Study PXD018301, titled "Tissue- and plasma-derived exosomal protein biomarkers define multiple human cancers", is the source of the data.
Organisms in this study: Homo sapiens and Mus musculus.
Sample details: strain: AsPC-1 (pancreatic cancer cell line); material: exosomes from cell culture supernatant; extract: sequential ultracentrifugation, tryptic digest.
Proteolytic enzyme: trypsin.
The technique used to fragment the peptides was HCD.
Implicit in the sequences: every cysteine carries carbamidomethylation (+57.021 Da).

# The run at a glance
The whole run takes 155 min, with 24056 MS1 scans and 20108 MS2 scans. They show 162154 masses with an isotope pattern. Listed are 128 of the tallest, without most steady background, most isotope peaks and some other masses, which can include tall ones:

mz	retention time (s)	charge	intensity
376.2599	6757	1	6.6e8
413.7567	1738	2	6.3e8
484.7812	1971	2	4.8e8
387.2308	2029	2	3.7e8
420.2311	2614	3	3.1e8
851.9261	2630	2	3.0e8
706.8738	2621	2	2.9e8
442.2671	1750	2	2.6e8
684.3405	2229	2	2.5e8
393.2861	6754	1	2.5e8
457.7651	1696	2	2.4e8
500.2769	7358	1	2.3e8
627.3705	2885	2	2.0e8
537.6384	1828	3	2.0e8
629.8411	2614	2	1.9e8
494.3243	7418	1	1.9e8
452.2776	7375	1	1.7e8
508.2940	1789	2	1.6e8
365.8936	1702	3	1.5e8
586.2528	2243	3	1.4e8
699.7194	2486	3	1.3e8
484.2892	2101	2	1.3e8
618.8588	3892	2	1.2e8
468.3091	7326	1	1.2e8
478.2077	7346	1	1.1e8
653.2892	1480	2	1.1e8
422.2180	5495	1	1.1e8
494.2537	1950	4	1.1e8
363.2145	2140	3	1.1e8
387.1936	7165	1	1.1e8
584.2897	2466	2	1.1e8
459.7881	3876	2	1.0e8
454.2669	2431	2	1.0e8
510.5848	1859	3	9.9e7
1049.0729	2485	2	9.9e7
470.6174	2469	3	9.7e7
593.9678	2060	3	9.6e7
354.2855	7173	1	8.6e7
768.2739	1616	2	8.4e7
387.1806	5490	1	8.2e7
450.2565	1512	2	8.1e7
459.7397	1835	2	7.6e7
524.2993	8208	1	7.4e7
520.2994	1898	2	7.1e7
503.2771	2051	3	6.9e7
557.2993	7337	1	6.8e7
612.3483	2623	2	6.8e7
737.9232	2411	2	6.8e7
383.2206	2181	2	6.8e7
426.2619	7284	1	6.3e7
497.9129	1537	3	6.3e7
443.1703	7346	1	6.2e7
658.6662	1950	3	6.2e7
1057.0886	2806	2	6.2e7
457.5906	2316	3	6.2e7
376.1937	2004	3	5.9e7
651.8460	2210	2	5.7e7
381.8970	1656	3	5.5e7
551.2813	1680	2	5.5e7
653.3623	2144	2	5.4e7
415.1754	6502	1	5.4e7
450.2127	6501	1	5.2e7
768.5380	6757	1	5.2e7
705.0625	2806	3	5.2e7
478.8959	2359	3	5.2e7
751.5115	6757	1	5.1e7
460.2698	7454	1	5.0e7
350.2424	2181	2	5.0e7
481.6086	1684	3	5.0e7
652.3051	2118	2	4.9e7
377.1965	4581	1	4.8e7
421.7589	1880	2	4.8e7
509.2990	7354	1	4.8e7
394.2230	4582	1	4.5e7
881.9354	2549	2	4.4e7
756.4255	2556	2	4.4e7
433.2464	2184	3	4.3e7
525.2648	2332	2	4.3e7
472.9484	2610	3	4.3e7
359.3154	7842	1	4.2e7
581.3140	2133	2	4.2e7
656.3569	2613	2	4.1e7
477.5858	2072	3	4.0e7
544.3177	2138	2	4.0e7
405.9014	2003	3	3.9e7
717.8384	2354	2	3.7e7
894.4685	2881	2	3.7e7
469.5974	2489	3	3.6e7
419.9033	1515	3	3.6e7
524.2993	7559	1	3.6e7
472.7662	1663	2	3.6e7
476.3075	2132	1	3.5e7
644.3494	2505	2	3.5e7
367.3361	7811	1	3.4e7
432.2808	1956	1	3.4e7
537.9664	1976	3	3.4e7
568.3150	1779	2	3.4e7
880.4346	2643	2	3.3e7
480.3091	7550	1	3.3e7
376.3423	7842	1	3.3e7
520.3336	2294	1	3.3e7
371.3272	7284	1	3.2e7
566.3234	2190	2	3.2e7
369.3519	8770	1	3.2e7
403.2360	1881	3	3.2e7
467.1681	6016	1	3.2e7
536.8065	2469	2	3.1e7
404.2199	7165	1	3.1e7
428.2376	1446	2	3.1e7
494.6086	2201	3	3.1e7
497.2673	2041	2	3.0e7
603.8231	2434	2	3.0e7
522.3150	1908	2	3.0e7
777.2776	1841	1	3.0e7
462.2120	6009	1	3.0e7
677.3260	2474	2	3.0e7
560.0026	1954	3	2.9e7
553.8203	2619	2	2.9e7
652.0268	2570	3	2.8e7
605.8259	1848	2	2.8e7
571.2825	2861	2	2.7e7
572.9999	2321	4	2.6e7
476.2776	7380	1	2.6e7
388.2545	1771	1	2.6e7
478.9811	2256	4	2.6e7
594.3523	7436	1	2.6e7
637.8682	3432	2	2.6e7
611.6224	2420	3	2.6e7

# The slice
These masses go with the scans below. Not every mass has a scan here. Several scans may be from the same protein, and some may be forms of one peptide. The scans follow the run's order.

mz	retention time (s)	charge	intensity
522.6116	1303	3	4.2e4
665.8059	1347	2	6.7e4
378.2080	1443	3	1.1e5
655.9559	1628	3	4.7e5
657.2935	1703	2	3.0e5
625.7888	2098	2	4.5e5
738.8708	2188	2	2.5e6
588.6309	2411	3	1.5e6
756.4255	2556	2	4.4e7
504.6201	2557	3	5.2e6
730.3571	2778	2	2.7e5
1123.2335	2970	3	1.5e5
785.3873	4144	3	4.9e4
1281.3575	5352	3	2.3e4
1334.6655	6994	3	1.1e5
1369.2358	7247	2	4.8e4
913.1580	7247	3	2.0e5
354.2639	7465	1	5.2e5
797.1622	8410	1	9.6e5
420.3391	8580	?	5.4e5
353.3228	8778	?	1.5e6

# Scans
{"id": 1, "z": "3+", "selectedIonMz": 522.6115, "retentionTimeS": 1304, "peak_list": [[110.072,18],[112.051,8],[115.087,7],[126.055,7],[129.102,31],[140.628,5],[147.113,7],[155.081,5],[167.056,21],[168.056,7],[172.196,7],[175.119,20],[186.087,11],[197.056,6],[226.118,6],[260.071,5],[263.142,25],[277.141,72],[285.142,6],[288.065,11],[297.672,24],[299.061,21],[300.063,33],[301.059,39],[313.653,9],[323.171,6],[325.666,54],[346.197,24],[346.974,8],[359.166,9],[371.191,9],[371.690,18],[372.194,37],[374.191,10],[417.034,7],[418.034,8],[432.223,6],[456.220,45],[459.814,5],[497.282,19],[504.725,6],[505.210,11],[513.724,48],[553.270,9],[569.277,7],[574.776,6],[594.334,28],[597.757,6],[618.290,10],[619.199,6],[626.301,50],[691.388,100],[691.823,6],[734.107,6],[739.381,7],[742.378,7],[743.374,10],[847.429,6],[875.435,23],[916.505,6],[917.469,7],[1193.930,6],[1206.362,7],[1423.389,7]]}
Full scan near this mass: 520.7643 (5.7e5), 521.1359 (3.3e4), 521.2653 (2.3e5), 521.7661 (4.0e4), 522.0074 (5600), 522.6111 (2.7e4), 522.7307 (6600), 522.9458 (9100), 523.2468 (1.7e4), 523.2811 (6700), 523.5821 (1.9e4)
Potential peptides:
  SRDPPPPQPPPPQR (99%)
Source protein: Multivesicular body subunit 12B (Mvb12b, Q6KAU4, Mus musculus)
Fragment annotation: y_1 (175.119), y_4 (497.282), y_5 (594.334), y_5++ (297.672), y_6 (691.388), y_6++ (346.197), y_8 (916.505), b_3 (359.166), b_4 (456.220), b_5 (553.270), b_5++ (277.141), b_6++ (325.666), b_7++ (374.191), b_8 (875.435), internal PQ (226.118), internal PPQ (323.171)

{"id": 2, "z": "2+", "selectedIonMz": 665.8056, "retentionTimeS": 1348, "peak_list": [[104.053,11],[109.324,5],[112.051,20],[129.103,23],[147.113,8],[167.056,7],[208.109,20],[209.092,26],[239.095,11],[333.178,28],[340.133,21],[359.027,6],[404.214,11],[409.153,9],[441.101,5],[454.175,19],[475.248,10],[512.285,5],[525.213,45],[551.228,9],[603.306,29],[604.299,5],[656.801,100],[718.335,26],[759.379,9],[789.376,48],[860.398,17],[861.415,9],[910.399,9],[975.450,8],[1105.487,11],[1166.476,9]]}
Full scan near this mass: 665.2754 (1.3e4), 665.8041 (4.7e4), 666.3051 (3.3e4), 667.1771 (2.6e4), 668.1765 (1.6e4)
Potential peptides:
  QPMNAADGAAAGEK (99%)
Source protein: Amino acid transporter heavy chain SLC3A2 (Slc3a2, P10852, Mus musculus)
Fragment annotation: y_1 (147.113), y_3 (333.178), y_4 (404.214), y_5 (475.248), y_7 (603.306), y_8 (718.335), y_9 (789.376), y_10 (860.398), y_12 (1105.487), y_1-H2O (129.103), b_2-H2O (208.109), b_2-NH3 (209.092), b_3-NH3 (340.133), b_4-NH3 (454.175), b_5-NH3 (525.213), b_13-H2O (1166.476), precursor-H2O++ (656.801), Imm-M (104.053)

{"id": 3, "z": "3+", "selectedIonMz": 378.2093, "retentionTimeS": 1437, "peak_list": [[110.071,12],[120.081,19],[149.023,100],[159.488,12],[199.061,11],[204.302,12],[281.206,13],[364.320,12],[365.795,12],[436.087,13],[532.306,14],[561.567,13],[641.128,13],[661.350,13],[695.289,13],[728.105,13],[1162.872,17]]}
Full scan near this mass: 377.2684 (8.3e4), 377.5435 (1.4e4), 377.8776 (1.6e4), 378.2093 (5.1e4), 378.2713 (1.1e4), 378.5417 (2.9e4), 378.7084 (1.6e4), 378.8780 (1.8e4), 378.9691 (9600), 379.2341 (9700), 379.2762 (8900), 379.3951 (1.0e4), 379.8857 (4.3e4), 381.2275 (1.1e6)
Potential peptides:
  LNEIEGTLNK via the M+2 peak (60%)
  none of these (40%)
Source protein: Laminin subunit gamma-1 (LAMC1, P11047, Homo sapiens), if the peptide is right
Fragment annotation: y_5 (532.306), y_6 (661.350)

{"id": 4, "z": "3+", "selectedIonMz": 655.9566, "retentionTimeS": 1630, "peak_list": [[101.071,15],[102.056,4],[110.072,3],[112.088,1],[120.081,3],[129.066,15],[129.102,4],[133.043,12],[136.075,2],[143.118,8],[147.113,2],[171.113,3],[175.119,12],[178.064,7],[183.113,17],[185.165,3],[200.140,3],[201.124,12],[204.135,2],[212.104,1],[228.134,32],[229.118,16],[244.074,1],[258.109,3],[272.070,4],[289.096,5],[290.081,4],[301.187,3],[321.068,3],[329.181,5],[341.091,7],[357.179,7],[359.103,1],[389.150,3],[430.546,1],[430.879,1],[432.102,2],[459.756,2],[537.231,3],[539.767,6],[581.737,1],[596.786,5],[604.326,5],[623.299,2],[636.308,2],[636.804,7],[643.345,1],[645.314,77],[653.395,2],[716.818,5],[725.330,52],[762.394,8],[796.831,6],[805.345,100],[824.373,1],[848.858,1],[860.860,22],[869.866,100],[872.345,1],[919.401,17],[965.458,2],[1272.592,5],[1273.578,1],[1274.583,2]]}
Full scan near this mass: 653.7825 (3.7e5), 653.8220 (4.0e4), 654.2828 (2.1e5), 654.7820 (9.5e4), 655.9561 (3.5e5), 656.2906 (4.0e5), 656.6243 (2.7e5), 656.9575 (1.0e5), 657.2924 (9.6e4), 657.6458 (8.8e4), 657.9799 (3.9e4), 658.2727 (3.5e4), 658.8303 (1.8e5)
Potential peptides:
  GAVECCPNCRGTGMQIR (99%)
Source protein: DnaJ homolog subfamily A member 1 (DNAJA1, P31689, Homo sapiens)
Fragment annotation: y_1 (175.119), y_5 (604.326), y_7 (762.394), y_8++ (459.756), y_9++ (539.767), y_10++ (596.786), y_11++ (645.314), y_12++ (725.330), y_13++ (805.345), y_14++ (869.866), y_15++ (919.401), b_2 (129.066), b_3 (228.134), b_4 (357.179), y_11-NH3 (1272.592), y_11-H2O++ (636.308), y_11-NH3++ (636.804), y_12-NH3++ (716.818), y_13-NH3++ (796.831), y_14-H2O++ (860.860), a_2 (101.071), a_3 (200.140), a_4 (329.181), internal AV-CO (143.118), internal AV (171.113), internal VE-CO (201.124), internal PN (212.104), internal VE (229.118), internal EC-H2O (272.070), internal EC (290.081), internal CC (321.068), internal VEC (389.150), Imm-E (102.056), Imm-R-NH3 (112.088), Imm-C(cam) (133.043)

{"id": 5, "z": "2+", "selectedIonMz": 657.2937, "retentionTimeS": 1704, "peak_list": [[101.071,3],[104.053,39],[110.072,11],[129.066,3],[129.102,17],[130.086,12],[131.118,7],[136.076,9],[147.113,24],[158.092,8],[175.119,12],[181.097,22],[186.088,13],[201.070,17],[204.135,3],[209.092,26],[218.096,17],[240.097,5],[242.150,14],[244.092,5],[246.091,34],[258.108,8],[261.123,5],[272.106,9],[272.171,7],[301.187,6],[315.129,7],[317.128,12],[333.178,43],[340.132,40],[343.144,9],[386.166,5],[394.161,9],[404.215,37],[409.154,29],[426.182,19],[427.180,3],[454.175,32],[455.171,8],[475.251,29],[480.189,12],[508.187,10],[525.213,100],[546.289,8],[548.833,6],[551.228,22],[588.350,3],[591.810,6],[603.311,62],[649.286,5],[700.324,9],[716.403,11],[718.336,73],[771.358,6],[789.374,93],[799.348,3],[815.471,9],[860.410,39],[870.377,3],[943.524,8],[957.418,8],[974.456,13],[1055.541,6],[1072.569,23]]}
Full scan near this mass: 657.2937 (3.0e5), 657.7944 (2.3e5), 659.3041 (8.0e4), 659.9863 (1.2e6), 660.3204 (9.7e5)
Against scan 2, this peptide measures about 17.02 Da lighter. Recurring here: that scan's y_1, y_3, y_4, y_5, y_7, y_8, y_9 and y_10.
Potential peptides:
  (pyro)-QPMNAADGAAAGEK (99%)
Source protein: Amino acid transporter heavy chain SLC3A2 (Slc3a2, P10852, Mus musculus)
Fragment annotation: y_1 (147.113), y_3 (333.178), y_4 (404.215), y_5 (475.251), y_6 (546.289), y_7 (603.311), y_8 (718.336), y_9 (789.374), y_10 (860.410), y_11 (974.456), b_2 (209.092), b_3 (340.132), b_4 (454.175), b_5 (525.213), y_1-H2O (129.102), y_1-NH3 (130.086), y_8-H2O (700.324), y_9-H2O (771.358), b_5-NH3 (508.187), a_2 (181.097), a_4 (426.182), internal GA (129.066), internal NA-CO (158.092), internal NA (186.088), internal MN-CO (218.096), internal ADG (244.092), internal MN (246.091), internal AAD (258.108), internal AADG (315.129), internal MNA (317.128), internal PMN (343.144), Imm-Q (101.071), Imm-M (104.053)

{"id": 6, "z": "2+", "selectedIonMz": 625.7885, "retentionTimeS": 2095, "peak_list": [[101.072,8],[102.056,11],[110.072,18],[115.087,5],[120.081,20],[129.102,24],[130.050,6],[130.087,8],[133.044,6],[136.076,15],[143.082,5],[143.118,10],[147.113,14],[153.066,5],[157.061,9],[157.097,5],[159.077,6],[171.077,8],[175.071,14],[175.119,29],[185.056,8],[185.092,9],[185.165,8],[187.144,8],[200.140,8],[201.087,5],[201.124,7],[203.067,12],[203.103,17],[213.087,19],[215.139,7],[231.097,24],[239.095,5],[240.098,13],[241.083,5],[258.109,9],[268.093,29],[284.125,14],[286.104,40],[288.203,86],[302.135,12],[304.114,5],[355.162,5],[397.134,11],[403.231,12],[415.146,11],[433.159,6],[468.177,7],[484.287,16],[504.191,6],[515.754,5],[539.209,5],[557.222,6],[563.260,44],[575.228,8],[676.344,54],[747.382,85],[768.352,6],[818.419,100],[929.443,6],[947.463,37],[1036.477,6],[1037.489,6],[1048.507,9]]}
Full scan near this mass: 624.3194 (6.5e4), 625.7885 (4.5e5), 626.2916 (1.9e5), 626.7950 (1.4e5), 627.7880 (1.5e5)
Potential peptides:
  DSTEAAICDIR (99%)
Source protein: Multivesicular body subunit 12B (Mvb12b, Q6KAU4, Mus musculus)
Fragment annotation: y_1 (175.119), y_2 (288.203), y_3 (403.231), y_4 (563.260), y_5 (676.344), y_6 (747.382), y_7 (818.419), y_8 (947.463), y_9 (1048.507), b_2 (203.067), b_3 (304.114), b_4 (433.159), b_5 (504.191), b_6 (575.228), y_8-H2O (929.443), y_9-H2O++ (515.754), b_2-H2O (185.056), b_3-H2O (286.104), b_4-H2O (415.146), b_6-H2O (557.222), a_2 (175.071), internal AA-CO (115.087), internal AA (143.082), internal EA (201.087), internal TE-CO (203.103), internal TE-H2O (213.087), internal TE (231.097), internal TEA-H2O (284.125), internal TEA (302.135), Imm-E (102.056), Imm-C(cam) (133.044)

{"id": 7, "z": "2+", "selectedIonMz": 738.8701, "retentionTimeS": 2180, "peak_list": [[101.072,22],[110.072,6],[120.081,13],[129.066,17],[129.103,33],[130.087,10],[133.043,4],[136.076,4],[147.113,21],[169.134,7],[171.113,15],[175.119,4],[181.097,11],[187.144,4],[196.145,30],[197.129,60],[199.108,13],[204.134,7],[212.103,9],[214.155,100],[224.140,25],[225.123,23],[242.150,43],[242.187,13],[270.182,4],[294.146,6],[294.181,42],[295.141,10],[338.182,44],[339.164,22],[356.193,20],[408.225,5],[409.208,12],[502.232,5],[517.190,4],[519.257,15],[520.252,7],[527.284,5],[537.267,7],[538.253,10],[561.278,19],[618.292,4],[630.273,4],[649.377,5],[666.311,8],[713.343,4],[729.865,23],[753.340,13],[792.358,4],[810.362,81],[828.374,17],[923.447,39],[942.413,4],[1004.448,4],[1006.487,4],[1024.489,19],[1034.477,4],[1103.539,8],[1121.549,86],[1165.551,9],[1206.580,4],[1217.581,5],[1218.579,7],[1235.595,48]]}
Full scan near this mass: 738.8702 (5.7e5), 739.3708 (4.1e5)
Potential peptides:
  QINPTLGSQEDFK (99%)
Source protein: Amino acid transporter heavy chain SLC3A2 (Slc3a2, P10852, Mus musculus)
Fragment annotation: y_1 (147.113), y_2 (294.181), y_3 (409.208), y_4 (538.253), y_5 (666.311), y_6 (753.340), y_7 (810.362), y_8 (923.447), y_9 (1024.489), y_10 (1121.549), y_10++ (561.278), y_11 (1235.595), y_11++ (618.292), b_2 (242.150), b_3 (356.193), y_1-H2O (129.103), y_1-NH3 (130.087), y_7-H2O (792.358), y_9-H2O (1006.487), y_10-H2O (1103.539), y_11-H2O (1217.581), b_2-H2O (224.140), b_2-NH3 (225.123), b_3-H2O (338.182), b_3-NH3 (339.164), b_5-NH3 (537.267), b_11-H2O (1165.551), a_1 (101.072), a_2 (214.155), precursor-H2O++ (729.865), internal LG (171.113), internal PT-H2O (181.097), internal PT (199.108), internal NP (212.103), Imm-F (120.081), y_11-H2O iso1 (1218.579)

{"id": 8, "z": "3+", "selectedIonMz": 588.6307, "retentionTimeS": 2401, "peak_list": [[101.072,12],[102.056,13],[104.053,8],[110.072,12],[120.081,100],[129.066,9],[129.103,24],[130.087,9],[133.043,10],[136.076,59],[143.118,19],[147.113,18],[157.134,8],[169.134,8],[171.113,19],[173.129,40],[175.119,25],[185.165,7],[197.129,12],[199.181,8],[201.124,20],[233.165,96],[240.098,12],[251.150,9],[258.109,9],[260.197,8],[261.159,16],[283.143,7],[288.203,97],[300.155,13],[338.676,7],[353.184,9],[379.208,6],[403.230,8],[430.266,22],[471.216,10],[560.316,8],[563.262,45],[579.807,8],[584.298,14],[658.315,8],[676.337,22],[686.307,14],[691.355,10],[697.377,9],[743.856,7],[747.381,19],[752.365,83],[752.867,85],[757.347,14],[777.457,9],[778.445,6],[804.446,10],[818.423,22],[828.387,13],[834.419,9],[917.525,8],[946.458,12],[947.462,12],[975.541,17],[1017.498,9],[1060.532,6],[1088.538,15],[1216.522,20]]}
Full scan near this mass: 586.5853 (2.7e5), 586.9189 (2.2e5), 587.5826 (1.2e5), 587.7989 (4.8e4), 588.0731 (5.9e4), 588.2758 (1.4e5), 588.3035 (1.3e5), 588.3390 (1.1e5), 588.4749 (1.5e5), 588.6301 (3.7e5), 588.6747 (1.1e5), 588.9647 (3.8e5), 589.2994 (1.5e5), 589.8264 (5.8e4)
Relative to scan 6, the neutral mass is about 513.31 Da heavier. Shared peaks include scan 6's y_1, y_2, y_3, y_4, y_6, y_7 and y_8. Shifted by that mass: that scan's b_4 to 946.458 (b_8 here), b_5 to 1017.498 (b_9 here), b_6 to 1088.538 (b_10 here).
Potential peptides:
  FIPRDSTEAAICDIR (99%)
Source protein: Multivesicular body subunit 12B (Mvb12b, Q6KAU4, Mus musculus)
Fragment annotation: y_1 (175.119), y_2 (288.203), y_3 (403.230), y_4 (563.262), y_5++ (338.676), y_6 (747.381), y_7 (818.423), y_8 (947.462), y_13++ (752.365), b_2 (261.159), b_8 (946.458), b_9 (1017.498), b_10 (1088.538), y_13-NH3++ (743.856), a_2 (233.165), internal PRDSTE (686.307), Imm-E (102.056), Imm-F (120.081), Imm-C(cam) (133.043), y_13++ iso1 (752.867)

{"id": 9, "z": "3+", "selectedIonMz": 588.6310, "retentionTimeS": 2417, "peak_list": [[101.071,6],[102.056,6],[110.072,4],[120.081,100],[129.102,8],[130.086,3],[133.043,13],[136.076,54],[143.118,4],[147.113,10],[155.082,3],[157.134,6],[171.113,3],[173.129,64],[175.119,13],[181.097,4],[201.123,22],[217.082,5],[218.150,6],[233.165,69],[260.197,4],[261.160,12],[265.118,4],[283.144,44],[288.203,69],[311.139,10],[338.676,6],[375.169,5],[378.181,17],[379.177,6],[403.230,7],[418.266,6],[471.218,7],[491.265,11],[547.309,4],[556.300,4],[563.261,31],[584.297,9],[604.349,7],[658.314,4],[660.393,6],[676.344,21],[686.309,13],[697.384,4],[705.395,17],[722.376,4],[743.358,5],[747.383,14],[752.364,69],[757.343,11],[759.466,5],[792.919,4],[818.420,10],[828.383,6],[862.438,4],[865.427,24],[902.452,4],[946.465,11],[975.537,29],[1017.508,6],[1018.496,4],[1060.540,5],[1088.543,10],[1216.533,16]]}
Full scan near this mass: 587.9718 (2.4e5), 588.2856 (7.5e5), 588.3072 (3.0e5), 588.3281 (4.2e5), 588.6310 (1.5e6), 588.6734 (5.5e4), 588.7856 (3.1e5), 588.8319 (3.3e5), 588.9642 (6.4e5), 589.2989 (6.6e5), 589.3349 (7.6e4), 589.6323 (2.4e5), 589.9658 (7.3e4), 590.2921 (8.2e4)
Same precursor as scan 8 and at about the same time. Shared peaks include scan 8's y_1, y_2, y_3, y_4, y_5++, y_6, y_7 and y_13++.
Potential peptides:
  FIPRDSTEAAICDIR (99%)
Source protein: Multivesicular body subunit 12B (Mvb12b, Q6KAU4, Mus musculus)
Fragment annotation: y_1 (175.119), y_2 (288.203), y_3 (403.230), y_4 (563.261), y_5 (676.344), y_5++ (338.676), y_6 (747.383), y_7 (818.420), y_13++ (752.364), b_2 (261.160), b_8 (946.465), b_9 (1017.508), b_10 (1088.543), y_13-H2O++ (743.358), a_2 (233.165), a_10 (1060.540), internal PRDSTE (686.309), Imm-E (102.056), Imm-F (120.081), Imm-C(cam) (133.043)

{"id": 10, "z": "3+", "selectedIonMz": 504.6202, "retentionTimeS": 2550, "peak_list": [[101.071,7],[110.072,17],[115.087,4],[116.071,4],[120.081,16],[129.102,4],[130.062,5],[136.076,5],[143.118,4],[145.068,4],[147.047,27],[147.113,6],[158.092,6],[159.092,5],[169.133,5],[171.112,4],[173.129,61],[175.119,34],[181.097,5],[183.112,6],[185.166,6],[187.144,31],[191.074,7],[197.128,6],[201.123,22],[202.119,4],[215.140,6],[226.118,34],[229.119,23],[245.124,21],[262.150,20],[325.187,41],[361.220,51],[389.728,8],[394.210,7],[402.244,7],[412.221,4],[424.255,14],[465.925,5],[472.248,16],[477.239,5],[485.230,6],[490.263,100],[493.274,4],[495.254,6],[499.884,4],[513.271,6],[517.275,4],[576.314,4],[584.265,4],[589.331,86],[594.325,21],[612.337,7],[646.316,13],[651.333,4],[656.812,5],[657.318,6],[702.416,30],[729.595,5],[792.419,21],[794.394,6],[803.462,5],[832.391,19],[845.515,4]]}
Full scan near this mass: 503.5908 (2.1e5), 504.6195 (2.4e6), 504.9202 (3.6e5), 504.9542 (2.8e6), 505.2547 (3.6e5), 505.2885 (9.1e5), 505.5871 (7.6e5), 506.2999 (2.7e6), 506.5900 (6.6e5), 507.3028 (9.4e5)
Potential peptides:
  VPQVSTPTLVEVSR (99%)
Source protein: Albumin (ALB, P02769, Bos taurus), a common contaminant
Fragment annotation: y_1 (175.119), y_2 (262.150), y_3 (361.220), y_4 (490.263), y_5 (589.331), y_6 (702.416), y_7 (803.462), b_2 (197.128), b_3 (325.187), b_4 (424.255), b_6 (612.337), y_1-NH3 (158.092), y_2-NH3 (245.124), y_4-H2O (472.248), b_5-H2O (493.274), b_8-H2O (792.419), a_2 (169.133), internal TL-CO (187.144), internal VE-CO (201.123), internal TL (215.140), internal PQ (226.118), internal VE (229.119), internal PQVS (412.221), internal PQVST (513.271), Imm-Q (101.071)

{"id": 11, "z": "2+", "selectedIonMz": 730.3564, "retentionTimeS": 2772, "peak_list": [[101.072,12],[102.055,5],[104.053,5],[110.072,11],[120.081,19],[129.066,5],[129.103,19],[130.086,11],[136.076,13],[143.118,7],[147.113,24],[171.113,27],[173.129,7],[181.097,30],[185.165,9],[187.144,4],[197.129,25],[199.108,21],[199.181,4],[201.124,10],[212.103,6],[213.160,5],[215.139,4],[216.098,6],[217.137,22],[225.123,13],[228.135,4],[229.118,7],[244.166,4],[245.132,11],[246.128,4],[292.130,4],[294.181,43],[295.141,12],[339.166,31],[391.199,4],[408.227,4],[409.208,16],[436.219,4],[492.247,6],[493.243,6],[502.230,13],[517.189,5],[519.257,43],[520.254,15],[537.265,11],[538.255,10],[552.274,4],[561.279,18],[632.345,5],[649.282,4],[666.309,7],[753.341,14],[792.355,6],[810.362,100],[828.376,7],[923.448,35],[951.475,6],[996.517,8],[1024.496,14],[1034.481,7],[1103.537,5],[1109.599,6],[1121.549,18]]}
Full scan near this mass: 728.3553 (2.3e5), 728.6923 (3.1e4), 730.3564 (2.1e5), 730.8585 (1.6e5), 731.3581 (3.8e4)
Compared with scan 7, this peptide measures about 17.03 Da lighter. The peaks in common include scan 7's y_4, y_5, y_6, y_7, y_8, y_9, y_10 and y_10++. Shifted by that mass: scan 7's b_2 to 225.123, b_3 to 339.166.
Potential peptides:
  (pyro)-QINPTLGSQEDFK (99%)
Source protein: Amino acid transporter heavy chain SLC3A2 (Slc3a2, P10852, Mus musculus)
Fragment annotation: y_1 (147.113), y_2 (294.181), y_3 (409.208), y_4 (538.255), y_5 (666.309), y_6 (753.341), y_7 (810.362), y_8 (923.448), y_9 (1024.496), y_10 (1121.549), y_10++ (561.279), b_2 (225.123), b_3 (339.166), b_4 (436.219), b_5 (537.265), y_1-H2O (129.103), y_1-NH3 (130.086), y_3-H2O (391.199), y_5-NH3 (649.282), y_7-H2O (792.355), y_10-H2O (1103.537), y_10-H2O++ (552.274), b_5-H2O (519.257), b_6-H2O (632.345), b_10-NH3 (1034.481), a_2 (197.129), a_4 (408.227), internal LG-CO (143.118), internal LG (171.113), internal PT-H2O (181.097), internal TL-CO (187.144), internal PT (199.108), internal NP (212.103), internal TL (215.139), internal SQ (216.098), internal IN (228.135), Imm-Q (101.072), Imm-E (102.055), Imm-F (120.081)

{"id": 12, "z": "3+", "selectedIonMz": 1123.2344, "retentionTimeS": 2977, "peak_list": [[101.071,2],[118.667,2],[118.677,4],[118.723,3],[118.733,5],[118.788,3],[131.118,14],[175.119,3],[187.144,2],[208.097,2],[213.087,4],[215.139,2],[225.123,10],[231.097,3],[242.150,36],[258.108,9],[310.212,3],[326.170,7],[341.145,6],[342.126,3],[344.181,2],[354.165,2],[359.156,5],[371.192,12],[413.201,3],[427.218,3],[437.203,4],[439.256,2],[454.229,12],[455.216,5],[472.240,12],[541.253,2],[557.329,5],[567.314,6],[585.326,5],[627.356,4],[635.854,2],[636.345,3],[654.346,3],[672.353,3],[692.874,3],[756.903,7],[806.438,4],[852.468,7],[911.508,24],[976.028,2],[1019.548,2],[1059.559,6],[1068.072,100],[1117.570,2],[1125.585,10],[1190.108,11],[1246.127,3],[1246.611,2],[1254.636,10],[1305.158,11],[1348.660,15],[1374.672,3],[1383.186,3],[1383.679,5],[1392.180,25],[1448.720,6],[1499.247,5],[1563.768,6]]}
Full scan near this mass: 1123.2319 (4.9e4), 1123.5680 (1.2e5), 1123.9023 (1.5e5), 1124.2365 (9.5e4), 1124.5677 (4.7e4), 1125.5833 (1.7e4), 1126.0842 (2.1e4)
Potential peptides:
  LQETLSSTEEDPSEPLVQNYRVPQPLNQR (99%)
Source protein: Carbonic anhydrase 14 (Ca14, Q9WVT6, Mus musculus)
Fragment annotation: y_1 (175.119), y_5 (627.356), y_7 (852.468), y_10++ (635.854), y_11++ (692.874), y_12++ (756.903), y_13++ (806.438), y_15++ (911.508), y_16++ (976.028), y_17++ (1019.548), y_18++ (1068.072), y_19++ (1125.585), y_20++ (1190.108), y_21++ (1254.636), y_22++ (1305.158), y_23++ (1348.660), y_24++ (1392.180), y_25++ (1448.720), y_26++ (1499.247), y_27++ (1563.768), b_2 (242.150), b_3 (371.192), b_4 (472.240), b_5 (585.326), b_6 (672.353), y_18-NH3++ (1059.559), y_24-H2O++ (1383.186), y_24-NH3++ (1383.679), b_2-NH3 (225.123), b_3-NH3 (354.165), b_4-H2O (454.229), b_4-NH3 (455.216), b_5-H2O (567.314), b_6-H2O (654.346), a_5 (557.329), internal TL-CO (187.144), internal DP (213.087), internal TL (215.139), internal ET (231.097), internal QE (258.108), internal PLV (310.212), internal ETL-H2O (326.170), internal QET-H2O (341.145), internal EDP (342.126), internal ETL (344.181), internal QET (359.156), internal SEPL (427.218), internal EPLV (439.256), Imm-Q (101.071)

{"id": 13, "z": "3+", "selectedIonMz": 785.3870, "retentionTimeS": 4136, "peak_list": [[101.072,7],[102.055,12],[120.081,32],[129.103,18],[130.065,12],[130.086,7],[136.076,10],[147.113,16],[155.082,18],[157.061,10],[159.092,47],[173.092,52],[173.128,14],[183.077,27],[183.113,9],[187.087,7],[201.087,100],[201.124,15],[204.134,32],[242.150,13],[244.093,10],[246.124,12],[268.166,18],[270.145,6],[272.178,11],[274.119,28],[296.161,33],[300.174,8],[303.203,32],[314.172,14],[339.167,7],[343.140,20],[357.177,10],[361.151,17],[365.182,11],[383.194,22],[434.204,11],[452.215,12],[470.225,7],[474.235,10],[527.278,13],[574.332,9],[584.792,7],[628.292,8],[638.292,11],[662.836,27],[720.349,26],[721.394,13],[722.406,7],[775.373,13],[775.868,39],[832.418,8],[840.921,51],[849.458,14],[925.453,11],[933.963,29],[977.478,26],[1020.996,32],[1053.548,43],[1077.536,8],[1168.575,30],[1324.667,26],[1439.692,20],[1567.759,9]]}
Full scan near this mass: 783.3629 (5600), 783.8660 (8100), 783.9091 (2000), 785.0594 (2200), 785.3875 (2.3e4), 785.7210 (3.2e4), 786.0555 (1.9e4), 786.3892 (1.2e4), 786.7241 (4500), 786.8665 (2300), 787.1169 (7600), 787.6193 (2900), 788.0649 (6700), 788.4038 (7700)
Potential peptides:
  EALSSWLQDGVDGFQFRDVGK (99%)
Source protein: Amino acid transporter heavy chain SLC3A2 (Slc3a2, P10852, Mus musculus)
Fragment annotation: y_1 (147.113), y_2 (204.134), y_3 (303.203), y_5 (574.332), y_6 (721.394), y_7 (849.458), y_9 (1053.548), y_9++ (527.278), y_10 (1168.575), y_10++ (584.792), y_12 (1324.667), y_12++ (662.836), y_13 (1439.692), y_13++ (720.349), y_14 (1567.759), y_15++ (840.921), y_16++ (933.963), y_17++ (977.478), y_18++ (1020.996), y_19++ (1077.536), b_2 (201.087), b_3 (314.172), y_1-H2O (129.103), y_1-NH3 (130.086), y_14-H2O++ (775.373), y_14-NH3++ (775.868), y_16-NH3++ (925.453), b_2-H2O (183.077), b_3-H2O (296.161), b_4-H2O (383.194), b_5-H2O (470.225), a_1 (102.055), a_2 (173.092), internal LS-CO (173.128), internal LS-H2O (183.113), internal LS (201.124), internal LQ (242.150), internal QD (244.093), internal SW-CO (246.124), internal WL-CO (272.178), internal SW (274.119), internal WL (300.174), internal SSW-H2O (343.140), internal LQD (357.177), internal SSW (361.151), internal LSSW (474.235), Imm-Q (101.072), Imm-F (120.081), Imm-W (159.092)

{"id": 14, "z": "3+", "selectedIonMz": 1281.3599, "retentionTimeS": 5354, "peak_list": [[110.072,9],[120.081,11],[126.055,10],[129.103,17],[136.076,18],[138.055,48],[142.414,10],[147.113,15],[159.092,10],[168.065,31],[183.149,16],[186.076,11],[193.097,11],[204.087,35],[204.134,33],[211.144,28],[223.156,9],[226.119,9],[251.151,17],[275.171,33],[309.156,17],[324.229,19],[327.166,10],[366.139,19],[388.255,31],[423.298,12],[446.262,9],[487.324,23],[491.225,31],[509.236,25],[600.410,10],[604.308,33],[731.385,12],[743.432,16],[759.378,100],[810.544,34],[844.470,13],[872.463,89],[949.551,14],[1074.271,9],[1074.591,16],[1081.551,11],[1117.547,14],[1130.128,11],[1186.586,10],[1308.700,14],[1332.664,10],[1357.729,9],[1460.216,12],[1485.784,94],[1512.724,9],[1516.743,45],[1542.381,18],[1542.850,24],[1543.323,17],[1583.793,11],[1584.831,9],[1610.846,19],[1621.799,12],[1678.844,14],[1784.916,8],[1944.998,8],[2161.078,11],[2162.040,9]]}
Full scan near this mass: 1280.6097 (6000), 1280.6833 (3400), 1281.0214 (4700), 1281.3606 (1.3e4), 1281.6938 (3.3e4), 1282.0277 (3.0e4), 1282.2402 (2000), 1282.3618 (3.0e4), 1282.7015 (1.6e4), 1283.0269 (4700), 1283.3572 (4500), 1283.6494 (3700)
Potential peptides:
  (pyro)-QAPQTIHLPSGEILDVFDAAERYQQAGLPLIVLAGK (90%)
Source protein: Cytoplasmic aconitate hydratase (ACO1, P21399, Homo sapiens)
Fragment annotation: y_1 (147.113), y_2 (204.134), y_3 (275.171), y_4 (388.255), y_5 (487.324), y_6 (600.410), y_8 (810.544), y_18++ (949.551), y_21++ (1130.128), b_5 (509.236), b_7 (759.378), b_8 (872.463), b_15 (1583.793), b_27++ (1460.216), y_1-H2O (129.103), b_5-H2O (491.225), b_6-H2O (604.308), a_7 (731.385), a_8 (844.470), internal LP-CO (183.149), internal LP (211.144), internal IH-CO (223.156), internal PQ (226.119), internal IH (251.151), internal PQT-H2O (309.156), internal LPL (324.229), internal PQT (327.166), internal PLIV (423.298), Imm-H (110.072), Imm-F (120.081), Imm-Y (136.076)

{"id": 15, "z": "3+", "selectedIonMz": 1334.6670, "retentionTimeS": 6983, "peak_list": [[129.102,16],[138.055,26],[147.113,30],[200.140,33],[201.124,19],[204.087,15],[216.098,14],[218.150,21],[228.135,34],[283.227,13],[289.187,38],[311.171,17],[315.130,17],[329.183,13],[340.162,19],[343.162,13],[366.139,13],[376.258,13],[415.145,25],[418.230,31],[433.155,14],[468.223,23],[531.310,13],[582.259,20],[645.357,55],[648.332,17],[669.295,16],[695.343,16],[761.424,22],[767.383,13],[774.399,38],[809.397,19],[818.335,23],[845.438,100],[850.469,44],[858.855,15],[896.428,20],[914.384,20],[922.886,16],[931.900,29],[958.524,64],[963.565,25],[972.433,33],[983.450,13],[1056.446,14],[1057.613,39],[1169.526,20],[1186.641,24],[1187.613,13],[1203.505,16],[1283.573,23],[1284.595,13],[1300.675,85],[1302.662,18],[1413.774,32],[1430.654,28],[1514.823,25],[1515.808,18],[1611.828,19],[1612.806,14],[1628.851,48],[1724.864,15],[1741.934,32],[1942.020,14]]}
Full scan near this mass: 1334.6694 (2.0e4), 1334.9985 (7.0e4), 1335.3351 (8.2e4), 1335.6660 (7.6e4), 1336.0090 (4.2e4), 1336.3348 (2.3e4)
Potential peptides:
  NLPGGQQNSSWNFSEDTVVSILNTINEVIAENLEAAK (99%)
Source protein: Catenin delta-1 (Ctnnd1, P30999, Mus musculus)
Fragment annotation: y_1 (147.113), y_2 (218.150), y_3 (289.187), y_4 (418.230), y_5 (531.310), y_6 (645.357), y_7 (774.399), y_8 (845.438), y_9 (958.524), y_11 (1186.641), y_12 (1300.675), y_13 (1413.774), y_14 (1514.823), y_15 (1628.851), y_16 (1741.934), y_18 (1942.020), b_2 (228.135), b_7 (695.343), b_8 (809.397), b_9 (896.428), b_10 (983.450), b_11 (1169.526), b_12 (1283.573), b_13 (1430.654), y_1-H2O (129.102), y_2-NH3 (201.124), y_15-NH3 (1611.828), a_2 (200.140), internal NT (216.098), internal LNT-H2O (311.171), internal AEN (315.130), internal LNT (329.183), internal PGGQ (340.162), internal NEV (343.162), internal SEDT (433.155), internal PGGQQ (468.223)

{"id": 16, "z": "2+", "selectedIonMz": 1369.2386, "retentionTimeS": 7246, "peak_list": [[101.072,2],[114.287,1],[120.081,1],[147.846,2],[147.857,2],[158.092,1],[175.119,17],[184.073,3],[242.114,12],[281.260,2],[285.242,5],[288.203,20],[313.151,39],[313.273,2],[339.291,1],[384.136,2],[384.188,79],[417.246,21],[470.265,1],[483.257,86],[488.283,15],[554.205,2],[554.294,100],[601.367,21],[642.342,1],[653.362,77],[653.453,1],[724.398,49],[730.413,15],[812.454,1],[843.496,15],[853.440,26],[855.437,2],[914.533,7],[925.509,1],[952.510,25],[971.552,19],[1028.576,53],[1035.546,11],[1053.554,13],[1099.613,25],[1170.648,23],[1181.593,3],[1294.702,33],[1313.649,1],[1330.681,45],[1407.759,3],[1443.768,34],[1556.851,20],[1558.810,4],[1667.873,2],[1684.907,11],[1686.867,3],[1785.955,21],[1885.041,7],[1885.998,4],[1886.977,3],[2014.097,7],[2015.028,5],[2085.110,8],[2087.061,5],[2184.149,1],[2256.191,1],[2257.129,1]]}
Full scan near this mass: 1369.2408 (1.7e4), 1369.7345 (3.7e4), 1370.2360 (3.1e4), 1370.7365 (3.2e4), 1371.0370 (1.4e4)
Potential peptides:
  (ac)-AQAAVAVAEVTQLLCAAGGALELAELR (99%)
Source protein: Protein mono-ADP-ribosyltransferase PARP12 (Parp12, Q8BZ20, Mus musculus)
Fragment annotation: y_1 (175.119), y_2 (288.203), y_3 (417.246), y_4 (488.283), y_5 (601.367), y_6 (730.413), y_7 (843.496), y_8 (914.533), y_9 (971.552), y_10 (1028.576), y_11 (1099.613), y_12 (1170.648), y_13 (1330.681), y_14 (1443.768), y_15 (1556.851), y_16 (1684.907), y_17 (1785.955), y_20 (2085.110), b_2 (242.114), b_3 (313.151), b_4 (384.188), b_5 (483.257), b_6 (554.294), b_7 (653.362), b_8 (724.398), b_9 (853.440), b_10 (952.510), b_11 (1053.554), b_13 (1294.702), y_1-NH3 (158.092), y_13-NH3 (1313.649), y_16-NH3 (1667.873), b_11-H2O (1035.546), Imm-Q (101.072)

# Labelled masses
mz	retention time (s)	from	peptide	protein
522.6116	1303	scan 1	SRDPPPPQPPPPQR	Mvb12b
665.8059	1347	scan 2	QPMNAADGAAAGEK	Slc3a2
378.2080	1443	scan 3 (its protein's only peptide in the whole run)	LNEIEGTLNK via the M+2 peak (uncertain)	LAMC1, if the peptide is right (rests on one peptide)
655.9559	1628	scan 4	GAVECCPNCRGTGMQIR	DNAJA1
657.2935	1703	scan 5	(pyro)-QPMNAADGAAAGEK	Slc3a2
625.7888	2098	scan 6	DSTEAAICDIR	Mvb12b
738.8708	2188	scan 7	QINPTLGSQEDFK	Slc3a2
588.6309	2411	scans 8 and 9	FIPRDSTEAAICDIR	Mvb12b
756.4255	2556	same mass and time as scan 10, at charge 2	VPQVSTPTLVEVSR	ALB of Bos taurus, a contaminant
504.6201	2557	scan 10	VPQVSTPTLVEVSR	ALB of Bos taurus, a contaminant
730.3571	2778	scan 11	(pyro)-QINPTLGSQEDFK	Slc3a2
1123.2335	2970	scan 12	LQETLSSTEEDPSEPLVQNYRVPQPLNQR	Ca14
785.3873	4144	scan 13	EALSSWLQDGVDGFQFRDVGK	Slc3a2
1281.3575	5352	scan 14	(pyro)-QAPQTIHLPSGEILDVFDAAERYQQAGLPLIVLAGK	ACO1
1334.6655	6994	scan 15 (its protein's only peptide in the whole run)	NLPGGQQNSSWNFSEDTVVSILNTINEVIAENLEAAK	Ctnnd1 (rests on one peptide)
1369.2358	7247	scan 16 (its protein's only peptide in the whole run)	(ac)-AQAAVAVAEVTQLLCAAGGALELAELR	Parp12 (rests on one peptide)
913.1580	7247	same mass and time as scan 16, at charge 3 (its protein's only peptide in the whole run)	(ac)-AQAAVAVAEVTQLLCAAGGALELAELR	Parp12 (rests on one peptide)
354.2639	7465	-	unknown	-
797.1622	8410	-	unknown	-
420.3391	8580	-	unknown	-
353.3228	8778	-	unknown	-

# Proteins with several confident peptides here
- Scans 1, 6, 8 and 9: 3 peptides of Multivesicular body subunit 12B (Mvb12b, Q6KAU4, Mus musculus). These scans cover residues 10-23 and 148-162 of its 317 residues.
- Scans 2, 5, 7, 11 and 13: 3 peptides of Amino acid transporter heavy chain SLC3A2 (Slc3a2, P10852, Mus musculus). These scans cover residues 22-35, 172-184 and 226-246 of its 526 residues.